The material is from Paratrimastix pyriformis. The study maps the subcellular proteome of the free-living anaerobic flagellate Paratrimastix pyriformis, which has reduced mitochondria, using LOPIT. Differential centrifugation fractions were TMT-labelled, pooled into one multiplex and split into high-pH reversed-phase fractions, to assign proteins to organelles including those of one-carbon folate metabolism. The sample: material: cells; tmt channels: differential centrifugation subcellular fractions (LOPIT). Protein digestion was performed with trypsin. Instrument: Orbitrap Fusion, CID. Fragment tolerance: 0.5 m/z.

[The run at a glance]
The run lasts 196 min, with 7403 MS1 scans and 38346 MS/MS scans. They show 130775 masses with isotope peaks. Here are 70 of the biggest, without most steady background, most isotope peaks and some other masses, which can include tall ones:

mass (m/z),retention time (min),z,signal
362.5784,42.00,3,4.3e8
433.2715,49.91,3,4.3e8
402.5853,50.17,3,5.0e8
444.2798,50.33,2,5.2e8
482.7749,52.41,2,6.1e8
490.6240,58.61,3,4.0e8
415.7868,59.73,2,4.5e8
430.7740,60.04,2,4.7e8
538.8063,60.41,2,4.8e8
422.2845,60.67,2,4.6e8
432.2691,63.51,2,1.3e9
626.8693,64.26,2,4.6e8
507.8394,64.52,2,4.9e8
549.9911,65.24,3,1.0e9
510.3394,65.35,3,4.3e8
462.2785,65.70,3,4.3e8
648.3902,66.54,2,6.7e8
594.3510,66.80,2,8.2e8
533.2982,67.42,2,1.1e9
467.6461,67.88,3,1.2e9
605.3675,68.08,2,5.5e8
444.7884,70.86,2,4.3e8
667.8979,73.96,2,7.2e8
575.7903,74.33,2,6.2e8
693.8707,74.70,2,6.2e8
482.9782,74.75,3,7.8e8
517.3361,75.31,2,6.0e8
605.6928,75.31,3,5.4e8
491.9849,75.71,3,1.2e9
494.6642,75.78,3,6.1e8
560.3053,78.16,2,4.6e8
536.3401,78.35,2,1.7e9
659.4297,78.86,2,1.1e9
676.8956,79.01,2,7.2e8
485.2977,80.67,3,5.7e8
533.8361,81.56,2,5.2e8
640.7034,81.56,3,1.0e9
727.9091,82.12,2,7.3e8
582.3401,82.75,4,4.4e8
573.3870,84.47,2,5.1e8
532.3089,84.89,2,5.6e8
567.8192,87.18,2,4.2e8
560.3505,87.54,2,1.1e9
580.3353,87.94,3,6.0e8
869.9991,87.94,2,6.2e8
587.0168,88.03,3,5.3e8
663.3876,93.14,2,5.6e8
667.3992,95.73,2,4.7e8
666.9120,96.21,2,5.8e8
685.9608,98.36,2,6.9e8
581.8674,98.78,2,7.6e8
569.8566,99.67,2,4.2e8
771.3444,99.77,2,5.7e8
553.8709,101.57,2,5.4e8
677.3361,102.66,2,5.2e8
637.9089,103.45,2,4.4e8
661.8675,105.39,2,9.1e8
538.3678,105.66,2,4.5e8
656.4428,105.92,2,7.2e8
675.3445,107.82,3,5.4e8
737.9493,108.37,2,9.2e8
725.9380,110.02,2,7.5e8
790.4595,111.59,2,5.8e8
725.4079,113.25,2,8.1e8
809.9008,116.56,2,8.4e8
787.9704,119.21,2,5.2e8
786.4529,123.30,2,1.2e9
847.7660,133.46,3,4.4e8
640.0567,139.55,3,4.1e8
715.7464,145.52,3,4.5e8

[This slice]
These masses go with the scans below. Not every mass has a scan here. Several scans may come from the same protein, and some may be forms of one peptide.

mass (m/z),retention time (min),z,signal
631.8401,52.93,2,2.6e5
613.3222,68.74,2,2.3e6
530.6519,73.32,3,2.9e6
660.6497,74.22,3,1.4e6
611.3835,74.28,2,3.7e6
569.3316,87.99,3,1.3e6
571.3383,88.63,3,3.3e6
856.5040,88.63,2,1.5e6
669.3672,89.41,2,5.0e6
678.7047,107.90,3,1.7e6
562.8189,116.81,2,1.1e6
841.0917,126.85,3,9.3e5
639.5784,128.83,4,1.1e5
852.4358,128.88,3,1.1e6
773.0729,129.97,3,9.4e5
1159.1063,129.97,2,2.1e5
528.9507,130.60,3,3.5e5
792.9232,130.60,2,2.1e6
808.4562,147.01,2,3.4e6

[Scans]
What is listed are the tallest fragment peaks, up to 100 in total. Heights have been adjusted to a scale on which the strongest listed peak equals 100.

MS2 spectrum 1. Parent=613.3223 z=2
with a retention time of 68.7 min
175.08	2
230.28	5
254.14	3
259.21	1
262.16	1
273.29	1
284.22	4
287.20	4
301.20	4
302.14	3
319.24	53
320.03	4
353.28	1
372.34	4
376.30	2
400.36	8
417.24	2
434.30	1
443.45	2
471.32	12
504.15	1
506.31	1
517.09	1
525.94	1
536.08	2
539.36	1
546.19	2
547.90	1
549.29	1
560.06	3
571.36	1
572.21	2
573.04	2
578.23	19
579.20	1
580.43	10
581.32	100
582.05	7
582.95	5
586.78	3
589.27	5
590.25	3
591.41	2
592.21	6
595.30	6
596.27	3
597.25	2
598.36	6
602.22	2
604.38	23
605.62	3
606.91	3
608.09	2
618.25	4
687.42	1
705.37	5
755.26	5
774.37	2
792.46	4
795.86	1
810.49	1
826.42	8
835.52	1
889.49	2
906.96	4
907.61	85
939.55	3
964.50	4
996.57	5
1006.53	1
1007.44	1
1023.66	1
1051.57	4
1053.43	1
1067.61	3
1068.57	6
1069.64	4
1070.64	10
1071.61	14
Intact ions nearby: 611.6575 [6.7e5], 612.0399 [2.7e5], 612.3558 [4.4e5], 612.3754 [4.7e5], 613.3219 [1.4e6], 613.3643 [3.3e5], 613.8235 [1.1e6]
Top candidate: (tmt)-GLAFSSDGSR, 0.99
Protein: DDB1- and CUL4-associated factor 13 (PAPYR_241, A0ABQ8V1Q6)
Marked peaks: 287.20 b1 | 301.20 y3-H2O | 319.24 y3 | 372.34 a2 | 400.36 b2 | 443.45 a3 | 471.32 b3 | 604.38 precursor-H2O^2+ | 705.37 b5 | 792.46 b6 | 826.42 y8 | 889.49 b7-H2O | 907.61 b7 | 939.55 y9 | 964.50 b8 | 1051.57 b9

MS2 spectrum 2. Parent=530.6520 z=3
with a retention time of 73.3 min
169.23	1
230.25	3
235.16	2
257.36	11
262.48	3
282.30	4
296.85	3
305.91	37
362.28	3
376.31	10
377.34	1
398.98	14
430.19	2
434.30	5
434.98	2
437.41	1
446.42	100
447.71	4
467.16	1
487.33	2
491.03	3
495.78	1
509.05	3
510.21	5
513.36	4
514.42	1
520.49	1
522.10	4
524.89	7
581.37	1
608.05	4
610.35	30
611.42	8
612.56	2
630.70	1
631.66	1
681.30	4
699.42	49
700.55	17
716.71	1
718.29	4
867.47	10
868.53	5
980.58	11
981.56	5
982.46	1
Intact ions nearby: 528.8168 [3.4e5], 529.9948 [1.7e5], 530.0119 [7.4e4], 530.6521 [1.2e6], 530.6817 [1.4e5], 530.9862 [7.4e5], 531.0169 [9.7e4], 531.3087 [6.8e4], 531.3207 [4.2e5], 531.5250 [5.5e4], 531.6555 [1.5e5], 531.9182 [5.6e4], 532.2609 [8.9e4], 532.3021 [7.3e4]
Top candidate: (tmt)-TVGPDPALPHK(tmt), 0.99
Protein: tRNA (guanine(26)-N(2))-dimethyltransferase (PAPYR_1774, A0ABQ8UWD1)
Marked peaks: 257.36 y2^2+ | 305.91 y3^2+ | 362.28 y4^2+ | 376.31 y1 | 377.34 y1 M+1 | 398.98 b6^2+ | 430.19 b2 | 434.30 b7^2+ | 446.42 y6^2+ | 487.33 b3 | 491.03 b8^2+ | 513.36 y2 | 514.42 y2 M+1 | 524.89 precursor-H2O^3+ | 608.05 b10^2+ | 610.35 y3 | 611.42 y3 M+1 | 699.42 b5 | 700.55 b5 M+1 | 867.47 b7 | 868.53 b7 M+1 | 980.58 b8 | 981.56 b8 M+1

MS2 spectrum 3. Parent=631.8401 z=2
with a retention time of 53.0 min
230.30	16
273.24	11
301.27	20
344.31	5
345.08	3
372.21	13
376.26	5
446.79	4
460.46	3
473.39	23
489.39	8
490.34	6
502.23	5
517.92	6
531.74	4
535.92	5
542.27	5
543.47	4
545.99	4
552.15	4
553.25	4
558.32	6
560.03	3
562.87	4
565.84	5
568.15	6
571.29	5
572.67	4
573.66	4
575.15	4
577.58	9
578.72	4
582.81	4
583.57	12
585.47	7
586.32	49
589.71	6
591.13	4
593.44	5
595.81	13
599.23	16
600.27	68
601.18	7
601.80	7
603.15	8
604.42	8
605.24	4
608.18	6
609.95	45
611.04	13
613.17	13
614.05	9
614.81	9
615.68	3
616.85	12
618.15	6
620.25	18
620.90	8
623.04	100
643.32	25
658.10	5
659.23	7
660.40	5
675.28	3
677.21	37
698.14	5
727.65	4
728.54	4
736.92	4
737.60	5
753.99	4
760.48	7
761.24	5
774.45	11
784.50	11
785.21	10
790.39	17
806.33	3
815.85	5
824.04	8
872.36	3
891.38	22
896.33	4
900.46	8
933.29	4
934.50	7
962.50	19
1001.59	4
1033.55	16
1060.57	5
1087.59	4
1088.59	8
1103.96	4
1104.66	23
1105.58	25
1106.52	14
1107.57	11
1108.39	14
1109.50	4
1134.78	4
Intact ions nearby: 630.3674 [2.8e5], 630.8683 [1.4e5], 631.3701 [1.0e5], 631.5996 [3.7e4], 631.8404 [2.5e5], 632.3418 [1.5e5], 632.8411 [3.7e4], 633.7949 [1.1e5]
Top candidate: (tmt)-AATLGPC(cam)TSR, 0.99
Protein: Phosphatidylserine synthase (PAPYR_789, A0ABQ8UYB4)
Marked peaks: 273.24 a1 | 301.27 b1 | 344.31 a2 | 372.21 b2 | 473.39 b3 | 558.32 a4 | 586.32 b4 | 620.25 y5 | 623.04 precursor-H2O^2+ | 643.32 b5 | 659.23 y6-H2O | 677.21 y6 | 790.39 y7 | 891.38 y8 | 900.46 b7 | 962.50 y9 | 1001.59 b8 | 1060.57 a9 | 1088.59 b9

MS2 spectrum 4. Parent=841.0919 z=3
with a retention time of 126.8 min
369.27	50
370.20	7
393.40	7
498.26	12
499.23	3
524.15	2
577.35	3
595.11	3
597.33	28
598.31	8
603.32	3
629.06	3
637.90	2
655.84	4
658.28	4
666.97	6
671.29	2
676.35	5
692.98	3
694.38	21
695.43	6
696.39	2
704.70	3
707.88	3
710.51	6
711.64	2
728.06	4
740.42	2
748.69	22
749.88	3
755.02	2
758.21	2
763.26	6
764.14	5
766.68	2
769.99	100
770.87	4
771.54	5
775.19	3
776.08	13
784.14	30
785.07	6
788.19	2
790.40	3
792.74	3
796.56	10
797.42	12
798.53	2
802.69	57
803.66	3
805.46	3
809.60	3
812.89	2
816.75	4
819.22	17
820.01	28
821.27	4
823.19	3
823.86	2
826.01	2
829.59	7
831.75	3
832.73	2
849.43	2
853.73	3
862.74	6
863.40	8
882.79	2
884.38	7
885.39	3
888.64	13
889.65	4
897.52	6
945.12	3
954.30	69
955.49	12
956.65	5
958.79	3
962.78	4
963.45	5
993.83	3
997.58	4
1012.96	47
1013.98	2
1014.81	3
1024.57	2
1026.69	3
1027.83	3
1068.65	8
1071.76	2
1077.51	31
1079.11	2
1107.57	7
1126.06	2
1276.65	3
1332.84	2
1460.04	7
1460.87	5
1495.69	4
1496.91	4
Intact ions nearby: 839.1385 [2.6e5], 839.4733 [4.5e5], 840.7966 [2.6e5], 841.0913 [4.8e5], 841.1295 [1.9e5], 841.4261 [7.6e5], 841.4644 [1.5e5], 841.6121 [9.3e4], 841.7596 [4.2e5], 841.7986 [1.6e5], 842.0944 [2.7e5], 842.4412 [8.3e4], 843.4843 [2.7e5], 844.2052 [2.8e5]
Top candidate: (tmt)-YMGLPSDNPAGYAASSIVEPPR, 0.99
Protein: Dipeptidyl peptidase IV (CD26) (PAPYR_7888, A0ABQ8UBU6)
Marked peaks: 369.27 y3 | 370.20 y3 M+1 | 498.26 y4 | 499.23 y4 M+1 | 597.33 y5 | 598.31 y5 M+1 | 676.35 b4-H2O | 694.38 b4 | 695.43 b4 M+1 | 707.88 y14^2+ | 710.51 y6 | 711.64 y6 M+1 | 748.69 b12^2+ | 784.14 b13^2+ | 797.42 y7 | 798.53 y7 M+1 | 819.22 b14^2+ | 884.38 y8 | 885.39 y8 M+1 | 954.30 b17-H2O^2+ | 955.49 y9 | 956.65 y9 M+1 | 1012.96 b18^2+ | 1026.69 y10 | 1077.51 b19^2+ | 1107.57 b8 | 1495.69 b12

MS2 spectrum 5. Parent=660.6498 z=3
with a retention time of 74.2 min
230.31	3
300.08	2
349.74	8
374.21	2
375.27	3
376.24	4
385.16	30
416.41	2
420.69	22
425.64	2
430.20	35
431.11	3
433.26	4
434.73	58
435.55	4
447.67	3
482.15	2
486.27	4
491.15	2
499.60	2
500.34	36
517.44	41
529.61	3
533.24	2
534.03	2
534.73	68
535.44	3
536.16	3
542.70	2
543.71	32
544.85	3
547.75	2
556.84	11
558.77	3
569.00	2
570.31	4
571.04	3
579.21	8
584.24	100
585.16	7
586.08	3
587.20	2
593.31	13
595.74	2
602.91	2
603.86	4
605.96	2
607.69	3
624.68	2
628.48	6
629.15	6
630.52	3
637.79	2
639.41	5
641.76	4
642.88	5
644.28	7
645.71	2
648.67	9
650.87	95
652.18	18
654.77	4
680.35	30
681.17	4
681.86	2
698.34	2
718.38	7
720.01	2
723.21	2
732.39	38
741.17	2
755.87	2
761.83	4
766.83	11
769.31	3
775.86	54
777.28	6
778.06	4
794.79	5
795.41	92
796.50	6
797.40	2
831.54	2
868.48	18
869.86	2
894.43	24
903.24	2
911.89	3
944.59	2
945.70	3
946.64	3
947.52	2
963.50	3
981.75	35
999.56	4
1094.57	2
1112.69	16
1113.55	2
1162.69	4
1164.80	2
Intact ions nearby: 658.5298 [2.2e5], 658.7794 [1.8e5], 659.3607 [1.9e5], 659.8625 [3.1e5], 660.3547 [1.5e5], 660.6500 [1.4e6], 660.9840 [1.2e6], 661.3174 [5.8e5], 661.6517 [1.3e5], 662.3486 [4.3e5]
Top candidate: (tmt)-DHTDAVMSVDYSPTGR, 0.99
Protein: DDB1- and CUL4-associated factor 13 (PAPYR_241, A0ABQ8V1Q6)
Marked peaks: 385.16 b5^2+ | 430.20 y4 | 431.11 y4 M+1 | 434.73 b6^2+ | 500.34 b7^2+ | 517.44 y5 | 534.73 b8-H2O^2+ | 543.71 b8^2+ | 556.84 y10^2+ | 593.31 b9^2+ | 650.87 b10^2+ | 680.35 y6 | 681.17 y6 M+1 | 698.34 b4 | 732.39 b11^2+ | 766.83 b12-H2O^2+ | 769.31 b5 | 775.86 b12^2+ | 795.41 y7 | 796.50 y7 M+1 | 868.48 b6 | 894.43 y8 | 981.75 y9 | 999.56 b7 | 1112.69 y10 | 1113.55 y10 M+1

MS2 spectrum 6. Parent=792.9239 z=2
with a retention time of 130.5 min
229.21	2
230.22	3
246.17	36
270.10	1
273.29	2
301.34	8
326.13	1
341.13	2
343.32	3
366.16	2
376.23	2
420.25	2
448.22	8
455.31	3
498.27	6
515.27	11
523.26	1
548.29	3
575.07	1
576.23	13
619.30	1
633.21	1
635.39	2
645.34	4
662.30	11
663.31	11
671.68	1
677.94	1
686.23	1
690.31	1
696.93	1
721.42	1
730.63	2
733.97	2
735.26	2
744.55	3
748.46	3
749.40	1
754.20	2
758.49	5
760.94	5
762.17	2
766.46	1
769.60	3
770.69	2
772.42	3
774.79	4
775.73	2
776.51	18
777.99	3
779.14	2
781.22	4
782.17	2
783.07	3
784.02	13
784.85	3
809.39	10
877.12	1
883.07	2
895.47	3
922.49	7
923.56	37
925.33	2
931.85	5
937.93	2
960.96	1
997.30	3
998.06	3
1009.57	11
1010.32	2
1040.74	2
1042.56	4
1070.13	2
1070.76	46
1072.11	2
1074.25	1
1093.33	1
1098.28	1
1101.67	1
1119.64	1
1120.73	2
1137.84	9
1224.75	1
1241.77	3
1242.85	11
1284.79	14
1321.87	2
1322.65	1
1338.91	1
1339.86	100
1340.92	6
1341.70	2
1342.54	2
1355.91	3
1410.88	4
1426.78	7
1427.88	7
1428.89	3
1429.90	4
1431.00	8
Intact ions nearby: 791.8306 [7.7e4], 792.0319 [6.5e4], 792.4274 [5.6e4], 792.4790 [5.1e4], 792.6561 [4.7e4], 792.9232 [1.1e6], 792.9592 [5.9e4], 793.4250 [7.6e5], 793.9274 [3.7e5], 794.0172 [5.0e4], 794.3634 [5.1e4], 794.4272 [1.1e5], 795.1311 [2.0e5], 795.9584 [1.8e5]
Top candidate: (tmt)-AFQSLFFPGDAR, 0.99
Protein: G-protein-coupled receptor family protein (PAPYR_76, A0ABQ8UYM0)
Marked peaks: 229.21 y2-NH3 | 246.17 y2 | 273.29 a1 | 301.34 b1 | 343.32 y3-H2O | 420.25 a2 | 448.22 b2 | 498.27 y5-NH3 | 515.27 y5 | 548.29 a3 | 576.23 b3 | 635.39 a4 | 662.30 y6 | 748.46 a5 | 758.49 b5-H2O | 776.51 b5 | 784.02 precursor-H2O^2+ | 809.39 y7 | 922.49 y8 | 923.56 b6 | 1009.57 y9 | 1070.76 b7 | 1137.84 y10 | 1284.79 y11 | 1339.86 b10 | 1340.92 b10 M+1 | 1410.88 b11

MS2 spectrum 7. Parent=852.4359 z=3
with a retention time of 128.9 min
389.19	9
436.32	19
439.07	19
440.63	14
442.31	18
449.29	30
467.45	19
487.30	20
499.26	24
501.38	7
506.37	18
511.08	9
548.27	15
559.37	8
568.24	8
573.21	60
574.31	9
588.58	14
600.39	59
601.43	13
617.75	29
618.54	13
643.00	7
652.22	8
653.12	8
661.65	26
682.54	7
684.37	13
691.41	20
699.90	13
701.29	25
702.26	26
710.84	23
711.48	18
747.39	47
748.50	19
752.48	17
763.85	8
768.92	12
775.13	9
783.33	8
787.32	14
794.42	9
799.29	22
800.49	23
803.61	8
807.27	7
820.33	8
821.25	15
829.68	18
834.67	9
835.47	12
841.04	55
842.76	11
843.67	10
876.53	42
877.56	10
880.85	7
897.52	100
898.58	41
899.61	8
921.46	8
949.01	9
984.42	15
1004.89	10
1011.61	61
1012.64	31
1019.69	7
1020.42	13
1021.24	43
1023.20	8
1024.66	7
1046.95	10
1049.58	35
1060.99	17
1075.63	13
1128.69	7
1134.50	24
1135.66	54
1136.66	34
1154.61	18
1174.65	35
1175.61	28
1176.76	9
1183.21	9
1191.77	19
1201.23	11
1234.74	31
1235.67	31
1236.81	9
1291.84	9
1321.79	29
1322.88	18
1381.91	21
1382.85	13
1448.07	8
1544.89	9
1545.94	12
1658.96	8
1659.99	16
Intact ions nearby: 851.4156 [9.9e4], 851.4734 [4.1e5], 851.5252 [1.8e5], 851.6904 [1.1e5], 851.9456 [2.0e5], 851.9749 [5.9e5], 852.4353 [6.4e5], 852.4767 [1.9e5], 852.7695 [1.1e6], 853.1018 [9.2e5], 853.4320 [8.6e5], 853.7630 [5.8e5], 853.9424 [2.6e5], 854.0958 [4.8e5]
Top candidate: (tmt)-ASVLFEGSDVFYNPVQHFNR, 0.99
Protein: tRNA (guanine(26)-N(2))-dimethyltransferase (PAPYR_1774, A0ABQ8UWD1)
Marked peaks: 436.32 y3 | 449.29 y7^2+ | 487.30 b3 | 506.37 y8^2+ | 573.21 y4 | 574.31 y4 M+1 | 600.39 b4 | 601.43 b4 M+1 | 661.65 y10^2+ | 682.54 b11-H2O^2+ | 684.37 y5-NH3 | 691.41 b11^2+ | 701.29 y5 | 710.84 y11^2+ | 747.39 b5 | 748.50 b5 M+1 | 800.49 y6 | 876.53 b6 | 877.56 b6 M+1 | 897.52 y7 | 898.58 y7 M+1 | 1011.61 y8 | 1012.64 y8 M+1 | 1135.66 b9 | 1136.66 b9 M+1 | 1174.65 y9 | 1175.61 y9 M+1 | 1234.74 b10 | 1321.79 y10 | 1322.88 y10 M+1 | 1381.91 b11 | 1382.85 b11 M+1 | 1544.89 b12 | 1658.96 b13

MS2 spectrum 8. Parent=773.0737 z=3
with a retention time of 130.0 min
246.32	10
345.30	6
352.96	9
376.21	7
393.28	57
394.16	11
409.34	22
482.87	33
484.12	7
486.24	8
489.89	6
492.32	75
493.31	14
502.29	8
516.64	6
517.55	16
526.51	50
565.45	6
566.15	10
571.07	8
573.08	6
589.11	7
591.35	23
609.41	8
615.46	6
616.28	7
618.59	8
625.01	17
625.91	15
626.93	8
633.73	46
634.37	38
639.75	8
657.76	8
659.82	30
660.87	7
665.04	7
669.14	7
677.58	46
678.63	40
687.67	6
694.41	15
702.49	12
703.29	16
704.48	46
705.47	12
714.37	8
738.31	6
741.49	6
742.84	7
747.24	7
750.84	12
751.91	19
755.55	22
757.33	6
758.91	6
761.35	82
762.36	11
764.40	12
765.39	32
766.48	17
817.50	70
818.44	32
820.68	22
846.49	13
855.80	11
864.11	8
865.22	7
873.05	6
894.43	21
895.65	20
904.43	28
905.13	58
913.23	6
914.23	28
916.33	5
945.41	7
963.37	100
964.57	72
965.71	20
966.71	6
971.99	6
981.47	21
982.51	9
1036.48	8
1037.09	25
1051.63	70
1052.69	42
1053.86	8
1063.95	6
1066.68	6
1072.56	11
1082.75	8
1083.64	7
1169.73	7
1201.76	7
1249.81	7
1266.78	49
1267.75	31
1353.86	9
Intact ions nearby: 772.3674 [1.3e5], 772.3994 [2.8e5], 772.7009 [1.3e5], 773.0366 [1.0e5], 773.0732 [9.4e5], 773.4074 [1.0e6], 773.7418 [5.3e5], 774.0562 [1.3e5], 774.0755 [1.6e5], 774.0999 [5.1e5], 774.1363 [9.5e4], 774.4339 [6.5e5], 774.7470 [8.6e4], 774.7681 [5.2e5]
Top candidate: (tmt)-QQFAIFSPSTSESSVVFAR, 0.99
Protein: Dipeptidyl peptidase IV (CD26) (PAPYR_7888, A0ABQ8UBU6)
Marked peaks: 246.32 y2 | 376.21 y3-NH3 | 393.28 y3 | 394.16 y3 M+1 | 409.34 b5^2+ | 486.24 b2 | 492.32 y4 | 493.31 y4 M+1 | 526.51 b7^2+ | 591.35 y5 | 609.41 b9-H2O^2+ | 615.46 b3-H2O | 616.28 b3-NH3 | 618.59 b9^2+ | 625.01 y12-H2O^2+ | 633.73 y12^2+ | 659.82 b10-H2O^2+ | 677.58 y13^2+ | 704.48 b4 | 705.47 b4 M+1 | 750.84 y14^2+ | 765.39 y7 | 766.48 y7 M+1 | 817.50 b5 | 818.44 b5 M+1 | 820.68 b13^2+ | 864.11 b14^2+ | 894.43 y8 | 963.37 b16^2+ | 981.47 y9 | 982.51 y9 M+1 | 1036.48 b17^2+ | 1051.63 b7 | 1052.69 b7 M+1 | 1169.73 y11 | 1266.78 y12 | 1267.75 y12 M+1 | 1353.86 y13

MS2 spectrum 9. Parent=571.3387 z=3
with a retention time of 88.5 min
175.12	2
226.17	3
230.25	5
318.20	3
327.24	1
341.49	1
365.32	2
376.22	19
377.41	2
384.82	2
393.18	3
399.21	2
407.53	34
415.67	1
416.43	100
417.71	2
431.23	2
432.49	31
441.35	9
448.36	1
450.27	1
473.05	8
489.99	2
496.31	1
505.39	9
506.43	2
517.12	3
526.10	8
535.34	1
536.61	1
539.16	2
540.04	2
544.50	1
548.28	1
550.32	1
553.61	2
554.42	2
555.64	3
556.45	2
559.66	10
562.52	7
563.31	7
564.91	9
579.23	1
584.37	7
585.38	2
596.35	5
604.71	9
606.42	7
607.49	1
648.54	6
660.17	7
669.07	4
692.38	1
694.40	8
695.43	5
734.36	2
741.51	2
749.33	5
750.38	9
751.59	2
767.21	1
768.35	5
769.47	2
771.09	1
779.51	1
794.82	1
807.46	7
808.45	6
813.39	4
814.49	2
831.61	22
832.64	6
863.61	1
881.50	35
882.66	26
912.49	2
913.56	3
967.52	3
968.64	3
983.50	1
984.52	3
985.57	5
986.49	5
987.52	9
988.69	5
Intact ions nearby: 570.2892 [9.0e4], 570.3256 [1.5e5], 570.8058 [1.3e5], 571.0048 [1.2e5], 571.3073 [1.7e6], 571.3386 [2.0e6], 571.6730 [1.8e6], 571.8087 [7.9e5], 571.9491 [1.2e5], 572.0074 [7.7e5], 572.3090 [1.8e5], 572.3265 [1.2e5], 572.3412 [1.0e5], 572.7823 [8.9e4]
Top candidate: (tmt)-SVPAPSLPQTEK(tmt), 0.99
Protein: DDB1- and CUL4-associated factor 13 (PAPYR_241, A0ABQ8V1Q6)
Marked peaks: 376.22 y1 | 377.41 y1 M+1 | 384.82 b6^2+ | 416.43 b2 or y5^2+ | 432.49 b7-H2O^2+ | 441.35 b7^2+ | 473.05 y6^2+ | 505.39 y2 | 506.43 y2 M+1 | 564.91 y8^2+ | 584.37 b4 | 585.38 b4 M+1 | 604.71 b10^2+ | 606.42 y3 | 607.49 y3 M+1 | 669.07 b11^2+ | 734.36 y4 | 750.38 b6-H2O | 768.35 b6 | 769.47 b6 M+1 | 831.61 y5 | 832.64 y5 M+1 | 881.50 b7

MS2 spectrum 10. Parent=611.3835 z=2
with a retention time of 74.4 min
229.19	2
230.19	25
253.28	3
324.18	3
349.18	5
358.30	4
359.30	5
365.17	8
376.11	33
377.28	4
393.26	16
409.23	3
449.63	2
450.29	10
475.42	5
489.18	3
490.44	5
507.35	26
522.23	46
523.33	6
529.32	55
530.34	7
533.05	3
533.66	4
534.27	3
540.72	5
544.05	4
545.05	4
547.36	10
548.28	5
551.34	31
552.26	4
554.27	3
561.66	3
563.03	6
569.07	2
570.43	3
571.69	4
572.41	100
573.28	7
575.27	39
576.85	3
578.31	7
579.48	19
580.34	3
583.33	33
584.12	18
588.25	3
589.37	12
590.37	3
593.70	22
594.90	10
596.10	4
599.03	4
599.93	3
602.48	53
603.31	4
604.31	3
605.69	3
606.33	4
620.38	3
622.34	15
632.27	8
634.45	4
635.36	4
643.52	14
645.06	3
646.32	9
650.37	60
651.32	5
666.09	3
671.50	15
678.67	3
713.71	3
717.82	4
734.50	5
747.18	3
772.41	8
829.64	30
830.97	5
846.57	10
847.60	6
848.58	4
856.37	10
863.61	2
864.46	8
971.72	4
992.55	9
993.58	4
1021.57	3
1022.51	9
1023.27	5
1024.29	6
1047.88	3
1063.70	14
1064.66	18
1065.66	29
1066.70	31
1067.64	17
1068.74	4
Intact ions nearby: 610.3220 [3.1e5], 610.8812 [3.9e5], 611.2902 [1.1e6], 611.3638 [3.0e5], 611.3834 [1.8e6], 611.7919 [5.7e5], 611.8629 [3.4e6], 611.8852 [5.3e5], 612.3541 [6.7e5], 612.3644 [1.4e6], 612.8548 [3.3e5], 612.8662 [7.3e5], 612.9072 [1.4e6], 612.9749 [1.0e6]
Top candidate: (tmt)-YGTVPVK(tmt), 0.99
Protein: tRNA (guanine(26)-N(2))-dimethyltransferase (PAPYR_1774, A0ABQ8UWD1)
Marked peaks: 358.30 y1-H2O | 359.30 y1-NH3 | 365.17 a1 | 376.11 y1 | 377.28 y1 M+1 | 393.26 b1 | 450.29 b2 | 475.42 y2 | 551.34 b3 | 552.26 b3 M+1 | 572.41 y3 | 573.28 y3 M+1 | 602.48 precursor-H2O^2+ | 650.37 b4 | 651.32 b4 M+1 | 671.50 y4 | 829.64 y6 | 846.57 b6 | 847.60 b6 M+1

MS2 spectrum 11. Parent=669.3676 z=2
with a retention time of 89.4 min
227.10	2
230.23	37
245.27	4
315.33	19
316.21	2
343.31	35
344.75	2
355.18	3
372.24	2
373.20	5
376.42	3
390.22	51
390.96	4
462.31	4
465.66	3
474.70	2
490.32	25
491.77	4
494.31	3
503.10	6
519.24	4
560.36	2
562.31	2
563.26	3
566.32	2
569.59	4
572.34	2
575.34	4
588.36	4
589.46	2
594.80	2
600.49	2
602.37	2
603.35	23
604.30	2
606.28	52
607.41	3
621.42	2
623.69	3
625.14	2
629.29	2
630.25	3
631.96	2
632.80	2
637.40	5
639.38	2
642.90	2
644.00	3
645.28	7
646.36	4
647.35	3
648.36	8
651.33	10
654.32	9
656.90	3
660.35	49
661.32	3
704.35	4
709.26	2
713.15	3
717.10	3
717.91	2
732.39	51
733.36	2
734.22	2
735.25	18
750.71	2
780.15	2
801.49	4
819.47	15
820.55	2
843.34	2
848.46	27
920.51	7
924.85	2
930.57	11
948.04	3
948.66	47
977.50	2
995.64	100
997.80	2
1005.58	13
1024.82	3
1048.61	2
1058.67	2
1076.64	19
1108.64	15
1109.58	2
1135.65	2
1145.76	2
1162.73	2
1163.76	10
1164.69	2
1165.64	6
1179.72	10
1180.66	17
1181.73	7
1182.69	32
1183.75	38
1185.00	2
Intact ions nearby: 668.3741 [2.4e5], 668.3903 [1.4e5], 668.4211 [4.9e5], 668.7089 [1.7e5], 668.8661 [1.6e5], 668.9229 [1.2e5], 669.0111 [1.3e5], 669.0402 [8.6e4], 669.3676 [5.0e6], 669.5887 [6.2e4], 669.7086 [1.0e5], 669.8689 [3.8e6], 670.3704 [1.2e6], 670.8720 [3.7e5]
Top candidate: (tmt)-IFLESEGASR, 0.99
Protein: DDB1- and CUL4-associated factor 13 (PAPYR_241, A0ABQ8V1Q6)
Marked peaks: 315.33 a1 | 343.31 b1 | 372.24 y4-H2O | 373.20 y4-NH3 | 390.22 y4 | 462.31 a2 | 490.32 b2 | 519.24 y5 | 575.34 a3 | 588.36 y6-H2O | 603.35 b3 | 604.30 b3 M+1 | 606.28 y6 | 607.41 y6 M+1 | 660.35 precursor-H2O^2+ | 732.39 b4 | 733.36 b4 M+1 | 735.25 y7 | 801.49 b5-H2O | 819.47 b5 | 820.55 b5 M+1 | 848.46 y8 | 920.51 a6 | 930.57 b6-H2O | 948.66 b6 | 977.50 y9-H2O | 995.64 y9 | 1005.58 b7 | 1058.67 b8-H2O | 1076.64 b8 | 1163.76 b9 | 1164.69 b9 M+1

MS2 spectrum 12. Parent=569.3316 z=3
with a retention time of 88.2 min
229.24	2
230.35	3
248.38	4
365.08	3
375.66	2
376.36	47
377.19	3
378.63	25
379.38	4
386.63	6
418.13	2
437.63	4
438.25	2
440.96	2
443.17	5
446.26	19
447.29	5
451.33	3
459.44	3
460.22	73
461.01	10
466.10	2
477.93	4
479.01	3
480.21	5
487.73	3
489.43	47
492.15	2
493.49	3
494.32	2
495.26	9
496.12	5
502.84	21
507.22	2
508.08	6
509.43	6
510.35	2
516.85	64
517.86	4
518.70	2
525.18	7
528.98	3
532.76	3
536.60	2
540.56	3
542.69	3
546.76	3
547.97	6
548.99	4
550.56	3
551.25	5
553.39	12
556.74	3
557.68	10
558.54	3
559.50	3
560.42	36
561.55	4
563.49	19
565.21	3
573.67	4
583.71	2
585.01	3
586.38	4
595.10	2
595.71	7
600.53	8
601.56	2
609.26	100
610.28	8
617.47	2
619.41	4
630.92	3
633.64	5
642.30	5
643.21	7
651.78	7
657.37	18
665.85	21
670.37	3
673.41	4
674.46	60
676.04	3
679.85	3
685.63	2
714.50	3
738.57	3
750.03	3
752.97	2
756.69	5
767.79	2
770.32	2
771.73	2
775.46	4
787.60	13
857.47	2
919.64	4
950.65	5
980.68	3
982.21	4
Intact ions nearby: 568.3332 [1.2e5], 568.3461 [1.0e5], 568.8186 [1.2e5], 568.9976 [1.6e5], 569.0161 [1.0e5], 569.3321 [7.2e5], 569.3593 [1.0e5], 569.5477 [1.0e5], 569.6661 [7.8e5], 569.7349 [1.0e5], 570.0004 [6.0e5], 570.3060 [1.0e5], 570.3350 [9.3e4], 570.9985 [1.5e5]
Top candidate: (tmt)-QHFNYLNALK(tmt), 0.99
Protein: DDB1- and CUL4-associated factor 13 (PAPYR_241, A0ABQ8V1Q6)
Marked peaks: 376.36 y1 | 377.19 y1 M+1 | 378.63 b4^2+ | 460.22 b5^2+ | 489.43 y2 | 495.26 b2 | 516.85 b6^2+ | 560.42 y3 | 561.55 y3 M+1 | 563.49 precursor-H2O^3+ | 600.53 b8-H2O^2+ | 609.26 b8^2+ | 642.30 b3 | 665.85 b9^2+ | 674.46 y4 | 787.60 y5 | 950.65 y6

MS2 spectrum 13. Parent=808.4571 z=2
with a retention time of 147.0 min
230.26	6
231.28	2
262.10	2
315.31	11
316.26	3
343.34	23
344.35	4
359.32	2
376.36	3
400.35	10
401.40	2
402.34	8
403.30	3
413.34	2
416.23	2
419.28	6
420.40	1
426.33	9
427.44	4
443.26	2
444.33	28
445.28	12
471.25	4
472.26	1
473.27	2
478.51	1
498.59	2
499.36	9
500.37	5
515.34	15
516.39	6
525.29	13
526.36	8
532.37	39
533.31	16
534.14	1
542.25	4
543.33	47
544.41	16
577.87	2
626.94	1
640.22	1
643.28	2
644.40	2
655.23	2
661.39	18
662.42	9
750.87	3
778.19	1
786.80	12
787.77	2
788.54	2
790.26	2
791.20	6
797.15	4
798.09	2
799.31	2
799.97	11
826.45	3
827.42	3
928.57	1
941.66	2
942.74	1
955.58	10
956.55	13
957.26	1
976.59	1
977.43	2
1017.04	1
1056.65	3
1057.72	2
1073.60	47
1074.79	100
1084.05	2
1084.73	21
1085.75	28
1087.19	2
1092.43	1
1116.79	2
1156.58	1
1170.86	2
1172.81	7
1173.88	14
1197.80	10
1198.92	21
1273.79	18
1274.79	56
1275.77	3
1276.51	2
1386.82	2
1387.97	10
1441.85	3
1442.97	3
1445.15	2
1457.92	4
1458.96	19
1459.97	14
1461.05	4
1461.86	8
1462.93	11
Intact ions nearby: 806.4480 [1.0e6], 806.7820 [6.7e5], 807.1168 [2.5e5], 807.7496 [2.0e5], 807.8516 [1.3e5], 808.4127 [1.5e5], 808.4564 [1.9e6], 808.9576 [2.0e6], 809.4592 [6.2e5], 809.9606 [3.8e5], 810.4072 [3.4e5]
Top candidate: (tmt)-ITVPWEELPFR, 0.99
Protein: G-protein-coupled receptor family protein (PAPYR_76, A0ABQ8UYM0)
Marked peaks: 315.31 a1 | 343.34 b1 | 402.34 y3-NH3 | 403.30 y3-NH3 M+1 | 416.23 a2 | 419.28 y3 | 420.40 y3 M+1 | 426.33 b2-H2O | 427.44 b2-H2O M+1 | 444.33 b2 | 515.34 a3 or y4-NH3 | 525.29 b3-H2O | 532.37 y4 | 533.31 y4 M+1 | 543.33 b3 | 544.41 b3 M+1 | 661.39 y5 | 662.42 y5 M+1 | 826.45 b5 | 955.58 b6 | 1073.60 y8 | 1084.73 b7 | 1197.80 b8 | 1273.79 y10 | 1441.85 b10

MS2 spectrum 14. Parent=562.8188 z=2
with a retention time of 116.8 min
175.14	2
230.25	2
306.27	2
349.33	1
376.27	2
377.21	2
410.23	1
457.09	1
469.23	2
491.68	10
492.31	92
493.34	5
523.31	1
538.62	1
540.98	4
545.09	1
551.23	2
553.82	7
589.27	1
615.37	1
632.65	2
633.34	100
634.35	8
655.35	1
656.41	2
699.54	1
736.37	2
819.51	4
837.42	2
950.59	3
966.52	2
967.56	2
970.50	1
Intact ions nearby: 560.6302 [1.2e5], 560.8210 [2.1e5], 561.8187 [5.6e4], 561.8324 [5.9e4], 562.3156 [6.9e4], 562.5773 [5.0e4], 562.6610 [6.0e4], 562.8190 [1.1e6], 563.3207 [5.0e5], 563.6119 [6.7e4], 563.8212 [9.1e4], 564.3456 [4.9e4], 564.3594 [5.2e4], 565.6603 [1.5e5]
Top candidate: (tmt)-FDPFTLR, 0.99
Protein: G-protein-coupled receptor family protein (PAPYR_76, A0ABQ8UYM0)
Marked peaks: 175.14 y1 | 377.21 b1 | 492.31 b2 | 493.34 b2 M+1 | 553.82 precursor-H2O^2+ | 633.34 y5 | 634.35 y5 M+1 | 736.37 b4 | 819.51 b5-H2O | 837.42 b5 | 950.59 b6

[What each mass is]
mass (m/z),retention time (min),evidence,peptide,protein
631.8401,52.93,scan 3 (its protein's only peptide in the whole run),(tmt)-AATLGPC(cam)TSR,Phosphatidylserine synthase (A0ABQ8UYB4) (rests on one peptide)
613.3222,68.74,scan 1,(tmt)-GLAFSSDGSR,DDB1- and CUL4-associated factor 13 (A0ABQ8V1Q6)
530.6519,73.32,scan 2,(tmt)-TVGPDPALPHK(tmt),tRNA (guanine(26)-N(2))-dimethyltransferase (A0ABQ8UWD1)
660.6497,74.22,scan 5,(tmt)-DHTDAVMSVDYSPTGR,DDB1- and CUL4-associated factor 13 (A0ABQ8V1Q6)
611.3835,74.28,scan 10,(tmt)-YGTVPVK(tmt),tRNA (guanine(26)-N(2))-dimethyltransferase (A0ABQ8UWD1)
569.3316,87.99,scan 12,(tmt)-QHFNYLNALK(tmt),DDB1- and CUL4-associated factor 13 (A0ABQ8V1Q6)
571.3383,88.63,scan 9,(tmt)-SVPAPSLPQTEK(tmt),DDB1- and CUL4-associated factor 13 (A0ABQ8V1Q6)
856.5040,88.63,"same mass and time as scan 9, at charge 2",(tmt)-SVPAPSLPQTEK(tmt),DDB1- and CUL4-associated factor 13 (A0ABQ8V1Q6)
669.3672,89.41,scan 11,(tmt)-IFLESEGASR,DDB1- and CUL4-associated factor 13 (A0ABQ8V1Q6)
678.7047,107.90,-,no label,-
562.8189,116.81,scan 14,(tmt)-FDPFTLR,G-protein-coupled receptor family protein (A0ABQ8UYM0)
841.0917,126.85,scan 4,(tmt)-YMGLPSDNPAGYAASSIVEPPR,Dipeptidyl peptidase IV (CD26) (A0ABQ8UBU6)
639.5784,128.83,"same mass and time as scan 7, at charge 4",(tmt)-ASVLFEGSDVFYNPVQHFNR,tRNA (guanine(26)-N(2))-dimethyltransferase (A0ABQ8UWD1)
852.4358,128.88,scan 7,(tmt)-ASVLFEGSDVFYNPVQHFNR,tRNA (guanine(26)-N(2))-dimethyltransferase (A0ABQ8UWD1)
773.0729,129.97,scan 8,(tmt)-QQFAIFSPSTSESSVVFAR,Dipeptidyl peptidase IV (CD26) (A0ABQ8UBU6)
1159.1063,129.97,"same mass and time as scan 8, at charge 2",(tmt)-QQFAIFSPSTSESSVVFAR,Dipeptidyl peptidase IV (CD26) (A0ABQ8UBU6)
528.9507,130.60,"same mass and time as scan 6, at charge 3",(tmt)-AFQSLFFPGDAR,G-protein-coupled receptor family protein (A0ABQ8UYM0)
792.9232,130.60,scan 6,(tmt)-AFQSLFFPGDAR,G-protein-coupled receptor family protein (A0ABQ8UYM0)
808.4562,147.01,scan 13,(tmt)-ITVPWEELPFR,G-protein-coupled receptor family protein (A0ABQ8UYM0)

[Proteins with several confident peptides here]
- Scans 1, 5, 9, 11 and 12: 5 peptides of DDB1- and CUL4-associated factor 13 (PAPYR_241, A0ABQ8V1Q6). These scans cover residues 106-115, 172-183, 430-445, 458-467 and 519-528 of its 595 residues.
- Scans 2, 7 and 10: 3 peptides of tRNA (guanine(26)-N(2))-dimethyltransferase (PAPYR_1774, A0ABQ8UWD1). These scans cover residues 20-39, 221-227 and 306-316 of its 2475 residues.
- Scans 4 and 8: 2 peptides of Dipeptidyl peptidase IV (CD26) (PAPYR_7888, A0ABQ8UBU6). These scans cover residues 187-205 and 702-723 of its 820 residues.
- Scans 6, 13 and 14: 3 peptides of G-protein-coupled receptor family protein (PAPYR_76, A0ABQ8UYM0). These scans cover residues 66-77, 226-232 and 276-286 of its 772 residues.